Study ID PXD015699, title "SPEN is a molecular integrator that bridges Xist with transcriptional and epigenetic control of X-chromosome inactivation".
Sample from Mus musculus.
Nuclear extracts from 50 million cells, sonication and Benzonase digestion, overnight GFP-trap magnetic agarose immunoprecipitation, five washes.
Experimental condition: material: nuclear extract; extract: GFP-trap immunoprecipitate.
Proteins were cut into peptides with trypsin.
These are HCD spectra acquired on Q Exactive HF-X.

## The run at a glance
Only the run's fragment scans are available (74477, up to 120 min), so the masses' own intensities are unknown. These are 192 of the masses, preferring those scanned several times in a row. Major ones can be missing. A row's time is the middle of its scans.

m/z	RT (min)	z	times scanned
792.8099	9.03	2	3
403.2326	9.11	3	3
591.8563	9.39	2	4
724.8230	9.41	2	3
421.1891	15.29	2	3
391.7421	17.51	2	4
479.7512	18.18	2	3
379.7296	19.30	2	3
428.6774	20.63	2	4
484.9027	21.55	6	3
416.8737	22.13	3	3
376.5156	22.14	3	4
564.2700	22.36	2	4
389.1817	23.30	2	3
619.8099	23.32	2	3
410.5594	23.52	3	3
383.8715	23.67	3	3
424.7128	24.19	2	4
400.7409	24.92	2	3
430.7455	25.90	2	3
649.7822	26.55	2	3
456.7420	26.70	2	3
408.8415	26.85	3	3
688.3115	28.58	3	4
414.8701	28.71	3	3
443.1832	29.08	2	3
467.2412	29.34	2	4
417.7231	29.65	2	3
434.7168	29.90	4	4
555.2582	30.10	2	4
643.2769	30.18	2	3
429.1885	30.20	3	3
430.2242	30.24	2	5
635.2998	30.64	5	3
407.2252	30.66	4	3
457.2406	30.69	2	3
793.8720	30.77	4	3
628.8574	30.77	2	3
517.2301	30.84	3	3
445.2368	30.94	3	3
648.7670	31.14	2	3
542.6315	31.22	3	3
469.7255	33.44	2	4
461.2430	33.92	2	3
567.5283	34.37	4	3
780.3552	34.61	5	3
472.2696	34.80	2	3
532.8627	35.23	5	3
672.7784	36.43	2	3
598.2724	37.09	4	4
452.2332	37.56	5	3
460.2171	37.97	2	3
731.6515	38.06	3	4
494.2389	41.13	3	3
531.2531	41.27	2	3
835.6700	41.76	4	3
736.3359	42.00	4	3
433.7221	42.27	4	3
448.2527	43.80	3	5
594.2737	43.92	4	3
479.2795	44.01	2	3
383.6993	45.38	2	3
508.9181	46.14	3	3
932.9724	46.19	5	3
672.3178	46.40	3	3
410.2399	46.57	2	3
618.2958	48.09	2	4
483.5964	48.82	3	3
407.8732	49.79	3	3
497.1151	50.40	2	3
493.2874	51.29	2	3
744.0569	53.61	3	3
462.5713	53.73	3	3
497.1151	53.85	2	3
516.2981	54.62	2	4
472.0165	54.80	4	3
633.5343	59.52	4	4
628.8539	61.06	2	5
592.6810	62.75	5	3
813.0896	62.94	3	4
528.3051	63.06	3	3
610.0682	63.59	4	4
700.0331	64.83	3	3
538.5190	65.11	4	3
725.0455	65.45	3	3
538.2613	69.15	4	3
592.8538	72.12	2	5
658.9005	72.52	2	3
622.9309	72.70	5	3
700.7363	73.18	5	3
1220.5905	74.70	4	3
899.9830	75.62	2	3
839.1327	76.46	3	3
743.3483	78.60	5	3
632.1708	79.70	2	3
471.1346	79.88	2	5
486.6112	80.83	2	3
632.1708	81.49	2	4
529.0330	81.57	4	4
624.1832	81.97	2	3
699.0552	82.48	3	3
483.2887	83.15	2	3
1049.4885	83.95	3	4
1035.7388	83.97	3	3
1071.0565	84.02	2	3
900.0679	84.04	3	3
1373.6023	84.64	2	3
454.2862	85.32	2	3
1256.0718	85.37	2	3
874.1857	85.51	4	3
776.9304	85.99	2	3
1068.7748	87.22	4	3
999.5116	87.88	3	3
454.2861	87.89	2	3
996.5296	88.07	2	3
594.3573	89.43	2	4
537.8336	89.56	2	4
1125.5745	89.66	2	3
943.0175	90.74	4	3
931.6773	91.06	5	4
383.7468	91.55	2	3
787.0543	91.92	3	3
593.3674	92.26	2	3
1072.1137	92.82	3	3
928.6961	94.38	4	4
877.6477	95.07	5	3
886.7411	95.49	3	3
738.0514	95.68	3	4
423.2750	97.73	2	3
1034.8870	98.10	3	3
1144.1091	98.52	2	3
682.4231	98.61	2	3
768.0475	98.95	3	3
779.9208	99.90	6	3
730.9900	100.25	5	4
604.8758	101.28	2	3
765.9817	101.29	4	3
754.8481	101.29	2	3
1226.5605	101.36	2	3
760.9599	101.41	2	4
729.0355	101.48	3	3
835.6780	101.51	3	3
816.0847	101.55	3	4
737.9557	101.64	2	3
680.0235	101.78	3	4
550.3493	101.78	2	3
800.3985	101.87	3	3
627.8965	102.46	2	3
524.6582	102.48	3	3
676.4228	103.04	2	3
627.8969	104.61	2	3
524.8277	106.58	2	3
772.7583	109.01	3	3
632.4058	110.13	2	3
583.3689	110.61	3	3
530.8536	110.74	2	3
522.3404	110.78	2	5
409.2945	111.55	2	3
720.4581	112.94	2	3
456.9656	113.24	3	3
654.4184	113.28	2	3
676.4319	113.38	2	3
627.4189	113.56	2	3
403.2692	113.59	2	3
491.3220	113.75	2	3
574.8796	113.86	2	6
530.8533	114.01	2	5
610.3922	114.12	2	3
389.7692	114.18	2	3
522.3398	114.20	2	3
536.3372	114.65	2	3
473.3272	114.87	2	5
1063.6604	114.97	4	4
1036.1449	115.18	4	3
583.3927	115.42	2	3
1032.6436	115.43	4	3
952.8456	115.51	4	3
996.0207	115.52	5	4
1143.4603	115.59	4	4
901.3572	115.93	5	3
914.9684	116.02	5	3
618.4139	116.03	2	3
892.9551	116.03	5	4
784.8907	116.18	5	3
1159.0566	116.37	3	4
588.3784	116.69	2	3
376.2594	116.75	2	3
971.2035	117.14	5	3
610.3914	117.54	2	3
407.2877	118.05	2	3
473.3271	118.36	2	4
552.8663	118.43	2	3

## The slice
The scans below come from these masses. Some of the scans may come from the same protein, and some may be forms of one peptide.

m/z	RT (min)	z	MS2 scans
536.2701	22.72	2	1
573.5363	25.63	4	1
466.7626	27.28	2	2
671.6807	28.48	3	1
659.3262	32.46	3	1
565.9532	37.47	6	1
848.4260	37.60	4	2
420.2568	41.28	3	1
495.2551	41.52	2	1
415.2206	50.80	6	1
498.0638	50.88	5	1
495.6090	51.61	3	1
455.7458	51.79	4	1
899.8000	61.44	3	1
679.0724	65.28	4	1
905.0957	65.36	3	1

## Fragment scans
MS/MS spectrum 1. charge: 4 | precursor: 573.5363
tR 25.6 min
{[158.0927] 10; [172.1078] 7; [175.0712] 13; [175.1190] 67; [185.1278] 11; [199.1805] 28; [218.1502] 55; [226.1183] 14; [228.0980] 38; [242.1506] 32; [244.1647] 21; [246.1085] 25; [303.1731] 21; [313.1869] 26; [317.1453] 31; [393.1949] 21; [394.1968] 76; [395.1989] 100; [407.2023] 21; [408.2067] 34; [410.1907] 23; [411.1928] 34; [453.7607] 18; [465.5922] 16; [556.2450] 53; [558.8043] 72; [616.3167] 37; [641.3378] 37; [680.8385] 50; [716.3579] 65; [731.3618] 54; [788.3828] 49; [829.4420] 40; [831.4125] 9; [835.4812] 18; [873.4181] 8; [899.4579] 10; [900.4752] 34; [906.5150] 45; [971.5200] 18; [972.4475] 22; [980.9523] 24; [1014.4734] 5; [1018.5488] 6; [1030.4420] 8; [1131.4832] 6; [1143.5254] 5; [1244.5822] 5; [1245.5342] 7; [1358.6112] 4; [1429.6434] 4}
Leading candidate: RKESSQNTEDSRLNDEAIAK
Estimated confidence: fairly high
Alternative assignments: nothing close
From: Replication factor C subunit 1 (Rfc1, P35601)
Fragment ions: 218.15 [y2], 558.80 [y10^2], 616.32 [y11^2], 680.84 [y12^2], 731.36 [y13^2], 788.38 [y14^2], 980.95 [b17^2], 1245.53 [b11-NH3]
Another precursor seems to contribute: SSAAIQNETPK (2+), giving 175.07 [b2], 244.16 [y2], 246.11 [b3], 317.15 [b4], 716.36 [y6], 829.44 [y7], 900.48 [y8], 971.52 [y9]

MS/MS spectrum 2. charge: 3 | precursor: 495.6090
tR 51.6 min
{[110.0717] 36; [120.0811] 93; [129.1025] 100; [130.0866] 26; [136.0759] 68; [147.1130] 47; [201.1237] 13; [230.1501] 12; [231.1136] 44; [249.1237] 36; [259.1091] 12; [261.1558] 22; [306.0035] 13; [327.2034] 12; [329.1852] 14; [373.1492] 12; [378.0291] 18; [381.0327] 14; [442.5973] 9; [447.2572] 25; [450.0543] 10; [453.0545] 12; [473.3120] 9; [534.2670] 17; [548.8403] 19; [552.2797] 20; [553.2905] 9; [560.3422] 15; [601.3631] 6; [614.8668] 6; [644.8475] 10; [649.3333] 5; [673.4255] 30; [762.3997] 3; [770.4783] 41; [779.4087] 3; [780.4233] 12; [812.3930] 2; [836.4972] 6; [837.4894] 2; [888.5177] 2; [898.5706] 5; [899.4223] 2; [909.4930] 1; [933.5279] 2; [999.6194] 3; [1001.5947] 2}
Leading candidate: EAHLTPYSLQVVK
Estimated confidence: high
Alternative assignments: nothing close
From: Replication factor C subunit 1 (Rfc1, P35601)
Fragment ions: 147.11 [y1], 473.31 [y4], 673.43 [y6], 836.50 [y7], 933.53 [y8], 552.28 [b5], 649.33 [b6], 812.39 [b7], 899.42 [b8], 129.10 [y1-H2O], 130.09 [y1-NH3], 534.27 [b5-H2O], 327.20 [internal QVV], 329.19 [internal SLQ], 110.07 [imm(H)], 136.08 [imm(Y)]

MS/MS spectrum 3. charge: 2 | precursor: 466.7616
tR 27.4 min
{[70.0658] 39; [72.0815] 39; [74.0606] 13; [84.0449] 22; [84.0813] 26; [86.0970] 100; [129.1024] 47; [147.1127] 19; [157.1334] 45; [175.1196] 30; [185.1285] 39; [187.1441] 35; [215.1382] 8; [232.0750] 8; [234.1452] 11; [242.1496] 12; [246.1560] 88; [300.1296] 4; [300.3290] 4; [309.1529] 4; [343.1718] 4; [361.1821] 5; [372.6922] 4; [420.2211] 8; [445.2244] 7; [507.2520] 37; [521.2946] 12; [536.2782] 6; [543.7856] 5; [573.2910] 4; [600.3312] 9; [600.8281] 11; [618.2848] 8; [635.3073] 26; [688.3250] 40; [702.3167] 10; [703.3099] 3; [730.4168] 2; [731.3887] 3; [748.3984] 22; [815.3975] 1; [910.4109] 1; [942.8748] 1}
Leading candidate: ALLQSSASR
Estimated confidence: high
Alternative assignments: nothing close
From: Proliferation-associated protein 2G4 (Pa2g4, P50580)
Fragment ions: 175.12 [y1], 420.22 [y4], 507.25 [y5], 635.31 [y6], 748.40 [y7], 185.13 [b2], 600.33 [b6], 618.28 [y6-NH3], 309.15 [y6-H2O^2], 157.13 [a2], 84.04 [imm(Q-NH3)], 86.10 [imm(L/I)]

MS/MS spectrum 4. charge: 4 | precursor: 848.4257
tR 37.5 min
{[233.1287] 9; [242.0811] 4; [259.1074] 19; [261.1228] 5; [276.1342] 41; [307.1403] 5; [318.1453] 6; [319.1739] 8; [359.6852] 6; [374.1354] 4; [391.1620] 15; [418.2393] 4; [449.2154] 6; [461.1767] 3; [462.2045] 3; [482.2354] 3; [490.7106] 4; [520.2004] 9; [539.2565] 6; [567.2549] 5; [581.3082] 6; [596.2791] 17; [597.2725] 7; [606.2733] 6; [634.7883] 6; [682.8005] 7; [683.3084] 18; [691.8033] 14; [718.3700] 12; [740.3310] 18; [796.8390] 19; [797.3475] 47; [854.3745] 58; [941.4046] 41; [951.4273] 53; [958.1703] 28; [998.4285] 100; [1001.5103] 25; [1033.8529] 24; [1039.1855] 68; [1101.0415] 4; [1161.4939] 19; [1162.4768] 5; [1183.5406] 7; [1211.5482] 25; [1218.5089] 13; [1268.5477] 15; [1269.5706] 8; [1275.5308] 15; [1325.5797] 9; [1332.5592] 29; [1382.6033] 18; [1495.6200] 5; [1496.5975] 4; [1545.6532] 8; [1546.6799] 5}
Leading candidate: FQDELESGKRPKKPGQSFQEQVEHYRDK
Estimated confidence: fairly high
Alternative assignments: nothing close
From: U2 snRNP-associated SURP motif-containing protein (U2surp, Q6NV83)
Fragment ions: 418.24 [y3], 581.31 [y4], 718.37 [y5], 359.69 [y5^2], 1101.04 [y18^2], 1039.19 [y26^3], 276.13 [b2], 391.16 [b3], 520.20 [b4], 259.11 [b2-NH3], 374.14 [b3-NH3]

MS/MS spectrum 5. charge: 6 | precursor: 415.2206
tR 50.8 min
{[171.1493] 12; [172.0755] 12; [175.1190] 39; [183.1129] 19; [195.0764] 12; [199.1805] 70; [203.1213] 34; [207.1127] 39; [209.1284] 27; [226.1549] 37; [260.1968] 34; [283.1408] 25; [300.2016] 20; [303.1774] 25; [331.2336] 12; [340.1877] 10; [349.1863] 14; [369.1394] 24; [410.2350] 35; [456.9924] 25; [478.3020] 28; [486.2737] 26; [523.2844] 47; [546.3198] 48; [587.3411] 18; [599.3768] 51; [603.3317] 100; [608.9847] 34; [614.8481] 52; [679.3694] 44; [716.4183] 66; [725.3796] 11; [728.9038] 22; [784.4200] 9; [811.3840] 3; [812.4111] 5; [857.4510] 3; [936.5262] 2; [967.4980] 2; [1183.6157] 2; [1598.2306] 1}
Leading candidate: KPGQSFQEQVEHYRDKLLQR
Estimated confidence: fairly high
Alternative assignments: nothing close
From: U2 snRNP-associated SURP motif-containing protein (U2surp, Q6NV83)
Fragment ions: 175.12 [y1], 303.18 [y2], 546.32 [y8^2], 614.85 [y9^2], 410.24 [y9^3], 679.37 [y10^2], 728.90 [y11^2], 486.27 [y11^3], 857.45 [y13^2], 226.15 [b2], 784.42 [y12-NH3^2], 209.13 [b2-NH3], 283.14 [internal PGQ]

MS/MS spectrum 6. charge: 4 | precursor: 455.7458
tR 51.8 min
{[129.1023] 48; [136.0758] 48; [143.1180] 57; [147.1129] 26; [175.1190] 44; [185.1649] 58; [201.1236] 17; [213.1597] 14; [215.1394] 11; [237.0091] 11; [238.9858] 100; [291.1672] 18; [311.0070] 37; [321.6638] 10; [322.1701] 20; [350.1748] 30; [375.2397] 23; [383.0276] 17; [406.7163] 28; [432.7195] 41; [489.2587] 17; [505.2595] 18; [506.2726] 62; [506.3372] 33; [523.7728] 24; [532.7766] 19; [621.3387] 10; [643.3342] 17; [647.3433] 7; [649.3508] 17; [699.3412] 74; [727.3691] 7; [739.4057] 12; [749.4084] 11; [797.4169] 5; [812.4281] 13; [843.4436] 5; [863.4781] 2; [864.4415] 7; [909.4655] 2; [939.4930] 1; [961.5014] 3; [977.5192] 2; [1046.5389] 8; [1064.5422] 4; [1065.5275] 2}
Leading candidate: HDRIVQDLSLHMSLR
Estimated confidence: high
Alternative assignments: nothing close
From: Replication factor C subunit 1 (Rfc1, P35601)
Fragment ions: 175.12 [y1], 375.24 [y3], 506.27 [y4], 643.33 [y5], 322.17 [y5^2], 843.44 [y7], 621.34 [b5], 749.41 [b6], 864.44 [b7], 432.72 [b7^2], 977.52 [b8], 489.26 [b8^2], 1064.54 [b9], 532.78 [b9^2], 739.41 [y6-NH3], 939.49 [y8-NH3], 505.26 [b4-NH3], 1046.54 [b9-H2O], 523.77 [b9-H2O^2]

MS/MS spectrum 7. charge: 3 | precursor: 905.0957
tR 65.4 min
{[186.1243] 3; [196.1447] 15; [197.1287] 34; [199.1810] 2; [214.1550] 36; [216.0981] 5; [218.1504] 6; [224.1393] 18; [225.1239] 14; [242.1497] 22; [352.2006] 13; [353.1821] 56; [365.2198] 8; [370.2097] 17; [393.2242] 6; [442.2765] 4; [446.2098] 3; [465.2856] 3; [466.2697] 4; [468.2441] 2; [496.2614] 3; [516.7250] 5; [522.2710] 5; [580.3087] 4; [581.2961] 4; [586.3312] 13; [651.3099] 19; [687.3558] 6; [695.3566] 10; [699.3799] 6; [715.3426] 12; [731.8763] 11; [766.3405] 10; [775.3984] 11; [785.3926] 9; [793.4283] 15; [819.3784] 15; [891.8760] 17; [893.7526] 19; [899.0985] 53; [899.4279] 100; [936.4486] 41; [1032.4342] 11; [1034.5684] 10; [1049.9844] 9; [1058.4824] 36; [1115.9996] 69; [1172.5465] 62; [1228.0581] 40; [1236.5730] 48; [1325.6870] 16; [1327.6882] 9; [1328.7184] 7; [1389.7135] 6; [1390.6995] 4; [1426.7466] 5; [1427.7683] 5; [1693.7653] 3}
Leading candidate: QLQLDEDAELERQLHEDEEFAR
Estimated confidence: high
Alternative assignments: nothing close
From: Replication factor C subunit 1 (Rfc1, P35601)
Fragment ions: 393.22 [y3], 522.27 [y4], 651.31 [y5], 766.34 [y6], 1032.43 [y8], 516.73 [y8^2], 715.34 [y11^2], 936.45 [y15^2], 1058.48 [y17^2], 1116.00 [y18^2], 1172.55 [y19^2], 1236.57 [y20^2], 242.15 [b2], 370.21 [b3], 1049.98 [y17-NH3^2], 1228.06 [y20-NH3^2], 224.14 [b2-H2O], 225.12 [b2-NH3], 352.20 [b3-H2O], 353.18 [b3-NH3], 465.29 [b4-H2O], 466.27 [b4-NH3], 580.31 [b5-H2O], 581.30 [b5-NH3], 214.16 [a2], 899.10 [parent-H2O^3], 899.43 [parent-NH3^3]

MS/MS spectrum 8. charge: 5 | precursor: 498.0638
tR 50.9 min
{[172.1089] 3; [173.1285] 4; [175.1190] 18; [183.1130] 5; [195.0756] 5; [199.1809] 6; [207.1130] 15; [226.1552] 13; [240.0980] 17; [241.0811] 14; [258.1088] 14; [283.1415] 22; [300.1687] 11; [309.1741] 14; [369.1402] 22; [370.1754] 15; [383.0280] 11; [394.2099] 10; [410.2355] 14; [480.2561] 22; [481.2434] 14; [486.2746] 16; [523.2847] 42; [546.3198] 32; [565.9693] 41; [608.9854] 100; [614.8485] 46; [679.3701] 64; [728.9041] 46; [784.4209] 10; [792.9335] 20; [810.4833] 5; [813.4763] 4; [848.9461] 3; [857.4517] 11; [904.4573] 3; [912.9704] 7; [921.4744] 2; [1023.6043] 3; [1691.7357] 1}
The same neutral mass as scan 5, at another charge and at about the same time. The peaks in common include scan 5's y1, y8^2, y9^2, y9^3, y10^2, y11^2, y11^3 and y13^2.
Leading candidate: KPGQSFQEQVEHYRDKLLQR
Estimated confidence: fairly high
Alternative assignments: nothing close
From: U2 snRNP-associated SURP motif-containing protein (U2surp, Q6NV83)
Fragment ions: 175.12 [y1], 546.32 [y8^2], 614.85 [y9^2], 410.24 [y9^3], 679.37 [y10^2], 728.90 [y11^2], 486.27 [y11^3], 792.93 [y12^2], 857.45 [y13^2], 226.16 [b2], 784.42 [y12-NH3^2], 848.95 [y13-NH3^2], 912.97 [y14-NH3^2], 394.21 [b4-NH3], 480.26 [b5-H2O], 481.24 [b5-NH3], 240.10 [internal QE-H2O], 258.11 [internal QE], 283.14 [internal PGQ]

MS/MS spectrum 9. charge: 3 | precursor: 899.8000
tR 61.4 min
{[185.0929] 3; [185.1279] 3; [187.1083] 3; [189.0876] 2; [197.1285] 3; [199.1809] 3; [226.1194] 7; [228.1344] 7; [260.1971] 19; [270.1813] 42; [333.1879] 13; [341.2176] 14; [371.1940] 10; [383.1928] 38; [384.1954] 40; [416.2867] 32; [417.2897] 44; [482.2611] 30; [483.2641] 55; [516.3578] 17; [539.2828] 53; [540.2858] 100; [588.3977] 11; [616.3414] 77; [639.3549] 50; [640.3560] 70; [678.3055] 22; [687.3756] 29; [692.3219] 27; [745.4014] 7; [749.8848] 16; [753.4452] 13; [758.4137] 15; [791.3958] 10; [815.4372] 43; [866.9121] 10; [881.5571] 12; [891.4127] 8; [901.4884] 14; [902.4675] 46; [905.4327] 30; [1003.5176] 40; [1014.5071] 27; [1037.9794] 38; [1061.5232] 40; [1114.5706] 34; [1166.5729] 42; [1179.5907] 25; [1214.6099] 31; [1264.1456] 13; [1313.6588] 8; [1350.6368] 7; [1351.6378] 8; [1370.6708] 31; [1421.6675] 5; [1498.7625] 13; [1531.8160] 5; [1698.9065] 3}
Leading candidate: AVVAESLNNTSIKGFYTSGAAPSVSAR
Estimated confidence: high
Alternative assignments: nothing close
From: Replication factor C subunit 1 (Rfc1, P35601)
Fragment ions: 333.19 [y3], 616.34 [y6], 687.38 [y7], 758.41 [y8], 815.44 [y9], 902.47 [y10], 1003.52 [y11], 1166.57 [y12], 1313.66 [y13], 1370.67 [y14], 1498.76 [y15], 749.88 [y15^2], 1014.51 [y20^2], 1114.57 [y22^2], 1214.61 [y24^2], 1264.15 [y25^2], 270.18 [b3], 341.22 [b4], 1531.82 [b15], 371.19 [y8-NH3^2], 539.28 [b6-H2O], 185.09 [internal PS], 187.11 [internal SV], 189.09 [internal TS], 228.13 [internal LN]

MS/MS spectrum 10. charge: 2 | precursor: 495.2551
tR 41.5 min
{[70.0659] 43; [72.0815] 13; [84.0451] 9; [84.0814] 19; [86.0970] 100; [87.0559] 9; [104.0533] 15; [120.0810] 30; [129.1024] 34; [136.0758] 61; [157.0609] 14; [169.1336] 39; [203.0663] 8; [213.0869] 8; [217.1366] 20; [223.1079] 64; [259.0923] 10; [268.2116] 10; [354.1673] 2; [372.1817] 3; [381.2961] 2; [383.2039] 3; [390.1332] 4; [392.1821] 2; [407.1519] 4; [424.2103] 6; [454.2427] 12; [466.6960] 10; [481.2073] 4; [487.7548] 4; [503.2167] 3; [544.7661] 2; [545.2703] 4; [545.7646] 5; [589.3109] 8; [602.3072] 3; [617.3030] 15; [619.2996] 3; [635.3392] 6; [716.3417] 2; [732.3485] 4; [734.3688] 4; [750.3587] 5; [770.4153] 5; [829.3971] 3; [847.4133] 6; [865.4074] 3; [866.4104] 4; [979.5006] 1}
Leading candidate: no confident match

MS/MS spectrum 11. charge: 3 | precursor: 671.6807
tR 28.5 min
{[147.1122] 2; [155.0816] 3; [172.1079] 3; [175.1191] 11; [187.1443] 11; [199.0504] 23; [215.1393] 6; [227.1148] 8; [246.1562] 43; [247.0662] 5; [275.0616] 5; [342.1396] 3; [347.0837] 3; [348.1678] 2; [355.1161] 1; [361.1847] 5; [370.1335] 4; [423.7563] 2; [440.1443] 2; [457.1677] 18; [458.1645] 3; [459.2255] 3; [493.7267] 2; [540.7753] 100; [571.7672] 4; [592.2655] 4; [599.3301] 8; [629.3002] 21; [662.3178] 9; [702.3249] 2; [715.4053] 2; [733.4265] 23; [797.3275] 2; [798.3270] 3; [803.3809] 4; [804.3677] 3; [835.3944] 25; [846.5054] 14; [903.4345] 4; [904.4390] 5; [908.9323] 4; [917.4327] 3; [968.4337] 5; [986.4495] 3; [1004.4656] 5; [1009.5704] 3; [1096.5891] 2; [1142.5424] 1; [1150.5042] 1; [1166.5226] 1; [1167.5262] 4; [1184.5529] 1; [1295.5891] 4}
Leading candidate: SKENGVSTNSYLGTSNVKK
Estimated confidence: fairly high
Alternative assignments: nothing close
From: Replication factor C subunit 1 (Rfc1, P35601)
Fragment ions: 147.11 [y1], 733.43 [y7], 846.51 [y8], 423.76 [y8^2], 1009.57 [y9], 1096.59 [y10], 459.23 [b4], 803.38 [b8], 917.43 [b9], 1004.47 [b10], 1167.53 [b11], 715.41 [y7-H2O], 986.45 [b10-H2O], 493.73 [b10-H2O^2], 1150.50 [b11-NH3]

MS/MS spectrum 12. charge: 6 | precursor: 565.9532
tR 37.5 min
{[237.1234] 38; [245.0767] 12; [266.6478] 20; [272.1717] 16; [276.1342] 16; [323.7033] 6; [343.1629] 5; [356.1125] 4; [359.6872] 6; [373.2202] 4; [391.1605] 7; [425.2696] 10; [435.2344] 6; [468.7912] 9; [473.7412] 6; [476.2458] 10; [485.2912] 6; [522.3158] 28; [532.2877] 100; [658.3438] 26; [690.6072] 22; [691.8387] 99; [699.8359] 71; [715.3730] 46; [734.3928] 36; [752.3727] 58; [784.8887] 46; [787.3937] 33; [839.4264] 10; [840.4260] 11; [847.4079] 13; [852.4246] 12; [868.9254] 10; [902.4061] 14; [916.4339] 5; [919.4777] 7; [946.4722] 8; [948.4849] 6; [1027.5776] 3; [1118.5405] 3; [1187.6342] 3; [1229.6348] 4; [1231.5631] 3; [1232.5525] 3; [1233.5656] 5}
Same neutral mass as scan 4, at another charge and at about the same time. Shared peaks include that scan's b2, b3 and y5^2.
Leading candidate: FQDELESGKRPKKPGQSFQEQVEHYRDK
Estimated confidence: low
Alternative assignments: nothing close
From: U2 snRNP-associated SURP motif-containing protein (U2surp, Q6NV83), if the peptide is right
Fragment ions: 359.69 [y5^2], 847.41 [y6], 946.47 [y7], 473.74 [y7^2], 276.13 [b2], 391.16 [b3], 948.48 [b17-NH3^2]

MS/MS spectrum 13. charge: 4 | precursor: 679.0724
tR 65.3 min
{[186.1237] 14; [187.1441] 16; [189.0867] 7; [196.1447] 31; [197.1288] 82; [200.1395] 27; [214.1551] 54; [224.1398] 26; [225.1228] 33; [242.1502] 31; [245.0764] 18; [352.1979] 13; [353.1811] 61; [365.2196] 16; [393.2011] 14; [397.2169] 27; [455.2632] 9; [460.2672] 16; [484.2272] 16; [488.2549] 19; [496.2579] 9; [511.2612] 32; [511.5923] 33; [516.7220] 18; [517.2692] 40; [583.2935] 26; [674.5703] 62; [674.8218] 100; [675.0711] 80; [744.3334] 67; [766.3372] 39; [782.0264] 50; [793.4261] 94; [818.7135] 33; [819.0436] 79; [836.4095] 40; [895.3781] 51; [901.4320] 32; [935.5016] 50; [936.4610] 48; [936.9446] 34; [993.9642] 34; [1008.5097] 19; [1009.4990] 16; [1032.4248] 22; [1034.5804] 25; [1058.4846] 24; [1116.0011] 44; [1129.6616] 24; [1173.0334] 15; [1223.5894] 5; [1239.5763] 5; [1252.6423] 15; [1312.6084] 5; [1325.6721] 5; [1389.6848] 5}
The same neutral mass as scan 7, at another charge and at about the same time. The peaks in common include scan 7's b2, y6, y8, y8^2, y15^2, y17^2 and y18^2.
Leading candidate: QLQLDEDAELERQLHEDEEFAR
Estimated confidence: fairly high
Alternative assignments: nothing close
From: Replication factor C subunit 1 (Rfc1, P35601)
Fragment ions: 766.34 [y6], 895.38 [y7], 1032.42 [y8], 516.72 [y8^2], 836.41 [y13^2], 936.46 [y15^2], 993.96 [y16^2], 1058.48 [y17^2], 1116.00 [y18^2], 744.33 [y18^3], 782.03 [y19^3], 242.15 [b2], 224.14 [b2-H2O], 225.12 [b2-NH3], 352.20 [b3-H2O], 353.18 [b3-NH3], 901.43 [b15-NH3^2], 214.16 [a2], 674.57 [parent-H2O^4], 674.82 [parent-NH3^4], 245.08 [internal DE], 675.07 [parent-NH3^4+i]
Another precursor seems to contribute: KGAGKEQPLEMGVHSMVAAPLSMFAK (4+), giving 186.12 [b2], 365.22 [y3], 496.26 [y4], 583.29 [y5], 793.43 [y7], 935.50 [y9], 1252.64 [y12]

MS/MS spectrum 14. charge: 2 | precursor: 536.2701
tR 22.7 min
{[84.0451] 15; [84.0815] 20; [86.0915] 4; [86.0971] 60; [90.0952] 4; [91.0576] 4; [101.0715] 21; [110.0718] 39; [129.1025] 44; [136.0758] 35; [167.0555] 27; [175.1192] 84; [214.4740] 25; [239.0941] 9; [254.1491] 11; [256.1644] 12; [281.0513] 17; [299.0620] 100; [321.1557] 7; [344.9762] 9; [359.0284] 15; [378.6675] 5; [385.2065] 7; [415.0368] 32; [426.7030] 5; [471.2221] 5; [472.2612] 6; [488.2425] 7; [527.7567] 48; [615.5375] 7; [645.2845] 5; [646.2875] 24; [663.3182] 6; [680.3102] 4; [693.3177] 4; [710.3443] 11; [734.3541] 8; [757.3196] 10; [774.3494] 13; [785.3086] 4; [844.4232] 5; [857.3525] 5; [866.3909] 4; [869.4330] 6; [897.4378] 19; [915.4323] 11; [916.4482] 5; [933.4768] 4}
Leading candidate: RTNYQAYR
Estimated confidence: low
Alternative assignments: nothing close
From: Replication factor C subunit 1 (Rfc1, P35601), if the peptide is right
Fragment ions: 175.12 [y1], 915.43 [y7], 663.32 [b5], 734.35 [b6], 897.44 [b7], 321.16 [y2-NH3], 646.29 [b5-NH3], 527.76 [parent-NH3^2], 84.05 [imm(Q-NH3)], 101.07 [imm(Q)], 136.08 [imm(Y)]

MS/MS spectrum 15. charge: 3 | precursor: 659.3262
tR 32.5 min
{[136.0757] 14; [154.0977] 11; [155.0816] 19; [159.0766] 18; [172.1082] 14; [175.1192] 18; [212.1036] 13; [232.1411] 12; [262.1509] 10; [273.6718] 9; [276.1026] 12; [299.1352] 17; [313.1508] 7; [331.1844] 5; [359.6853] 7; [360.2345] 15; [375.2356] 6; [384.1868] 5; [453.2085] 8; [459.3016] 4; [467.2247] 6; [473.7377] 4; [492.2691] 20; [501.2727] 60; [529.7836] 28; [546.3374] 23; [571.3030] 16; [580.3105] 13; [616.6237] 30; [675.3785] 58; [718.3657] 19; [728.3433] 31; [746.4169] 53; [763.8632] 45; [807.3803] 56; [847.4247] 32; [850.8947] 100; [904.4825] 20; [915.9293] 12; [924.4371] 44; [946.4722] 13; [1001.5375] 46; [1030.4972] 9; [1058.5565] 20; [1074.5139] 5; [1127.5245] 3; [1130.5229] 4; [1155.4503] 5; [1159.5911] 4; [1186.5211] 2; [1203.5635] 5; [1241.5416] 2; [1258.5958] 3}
Leading candidate: KPGQSFQEQVEHYRDK
Estimated confidence: fairly high
Alternative assignments: nothing close
From: U2 snRNP-associated SURP motif-containing protein (U2surp, Q6NV83)
Fragment ions: 718.37 [y5], 359.69 [y5^2], 946.47 [y7], 473.74 [y7^2], 1074.51 [y8], 1203.56 [y9], 924.44 [y15^2], 616.62 [y15^3], 1030.50 [b9], 1258.60 [b11], 915.93 [y15-NH3^2], 136.08 [imm(Y)]
Another precursor seems to contribute: SATGPGTAGGSVISR (2+), giving 159.08 [b2], 175.12 [y1], 262.15 [y2], 375.24 [y3], 675.38 [y7], 746.42 [y8], 904.48 [y10], 1001.54 [y11], 1058.56 [y12]

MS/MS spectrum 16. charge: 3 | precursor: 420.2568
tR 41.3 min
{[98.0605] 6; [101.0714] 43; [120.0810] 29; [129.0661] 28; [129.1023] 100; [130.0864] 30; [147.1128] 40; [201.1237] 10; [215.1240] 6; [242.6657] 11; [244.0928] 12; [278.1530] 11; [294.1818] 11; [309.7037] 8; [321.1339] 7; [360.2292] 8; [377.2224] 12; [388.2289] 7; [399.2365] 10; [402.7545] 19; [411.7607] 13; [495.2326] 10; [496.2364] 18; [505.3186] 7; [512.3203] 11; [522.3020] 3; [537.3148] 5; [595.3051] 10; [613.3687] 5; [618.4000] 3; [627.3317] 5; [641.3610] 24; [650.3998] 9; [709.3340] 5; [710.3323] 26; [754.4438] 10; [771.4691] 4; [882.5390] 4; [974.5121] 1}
Leading candidate: LREIELKVMK
Estimated confidence: high
Alternative assignments: nothing close
From: U2 snRNP-associated SURP motif-containing protein (U2surp, Q6NV83)
Fragment ions: 147.11 [y1], 278.15 [y2], 377.22 [y3], 505.32 [y4], 618.40 [y5], 309.70 [y5^2], 399.24 [b3], 512.32 [b4], 641.36 [b5], 754.44 [b6], 882.54 [b7], 129.10 [y1-H2O], 130.09 [y1-NH3], 613.37 [a5]

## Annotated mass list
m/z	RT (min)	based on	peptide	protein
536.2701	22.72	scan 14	RTNYQAYR (uncertain)	Rfc1, if the peptide is right
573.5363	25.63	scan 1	RKESSQNTEDSRLNDEAIAK	Rfc1
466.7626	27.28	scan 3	ALLQSSASR	Pa2g4
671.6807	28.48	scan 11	SKENGVSTNSYLGTSNVKK	Rfc1
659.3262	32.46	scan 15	KPGQSFQEQVEHYRDK	U2surp
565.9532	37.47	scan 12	FQDELESGKRPKKPGQSFQEQVEHYRDK (uncertain)	U2surp, if the peptide is right
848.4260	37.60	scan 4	FQDELESGKRPKKPGQSFQEQVEHYRDK	U2surp
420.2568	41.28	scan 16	LREIELKVMK	U2surp
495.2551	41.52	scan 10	unassigned	-
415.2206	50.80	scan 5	KPGQSFQEQVEHYRDKLLQR	U2surp
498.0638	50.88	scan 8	KPGQSFQEQVEHYRDKLLQR	U2surp
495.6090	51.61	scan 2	EAHLTPYSLQVVK	Rfc1
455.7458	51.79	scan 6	HDRIVQDLSLHMSLR	Rfc1
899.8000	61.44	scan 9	AVVAESLNNTSIKGFYTSGAAPSVSAR	Rfc1
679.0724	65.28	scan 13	QLQLDEDAELERQLHEDEEFAR	Rfc1
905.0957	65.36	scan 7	QLQLDEDAELERQLHEDEEFAR	Rfc1

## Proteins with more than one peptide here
- Scans 1, 2, 6, 7, 9, 11 and 13: 6 peptides of Replication factor C subunit 1 (Rfc1, P35601). These scans cover residues 124-142, 185-226, 672-698, 956-970 and 1053-1065 of its 1131 residues. Scan 14 may belong here too.
- Scans 4, 5, 8, 15 and 16: 4 peptides of U2 snRNP-associated SURP motif-containing protein (U2surp, Q6NV83). These scans cover residues 844-885 of its 1029 residues. Scan 12 may belong here too.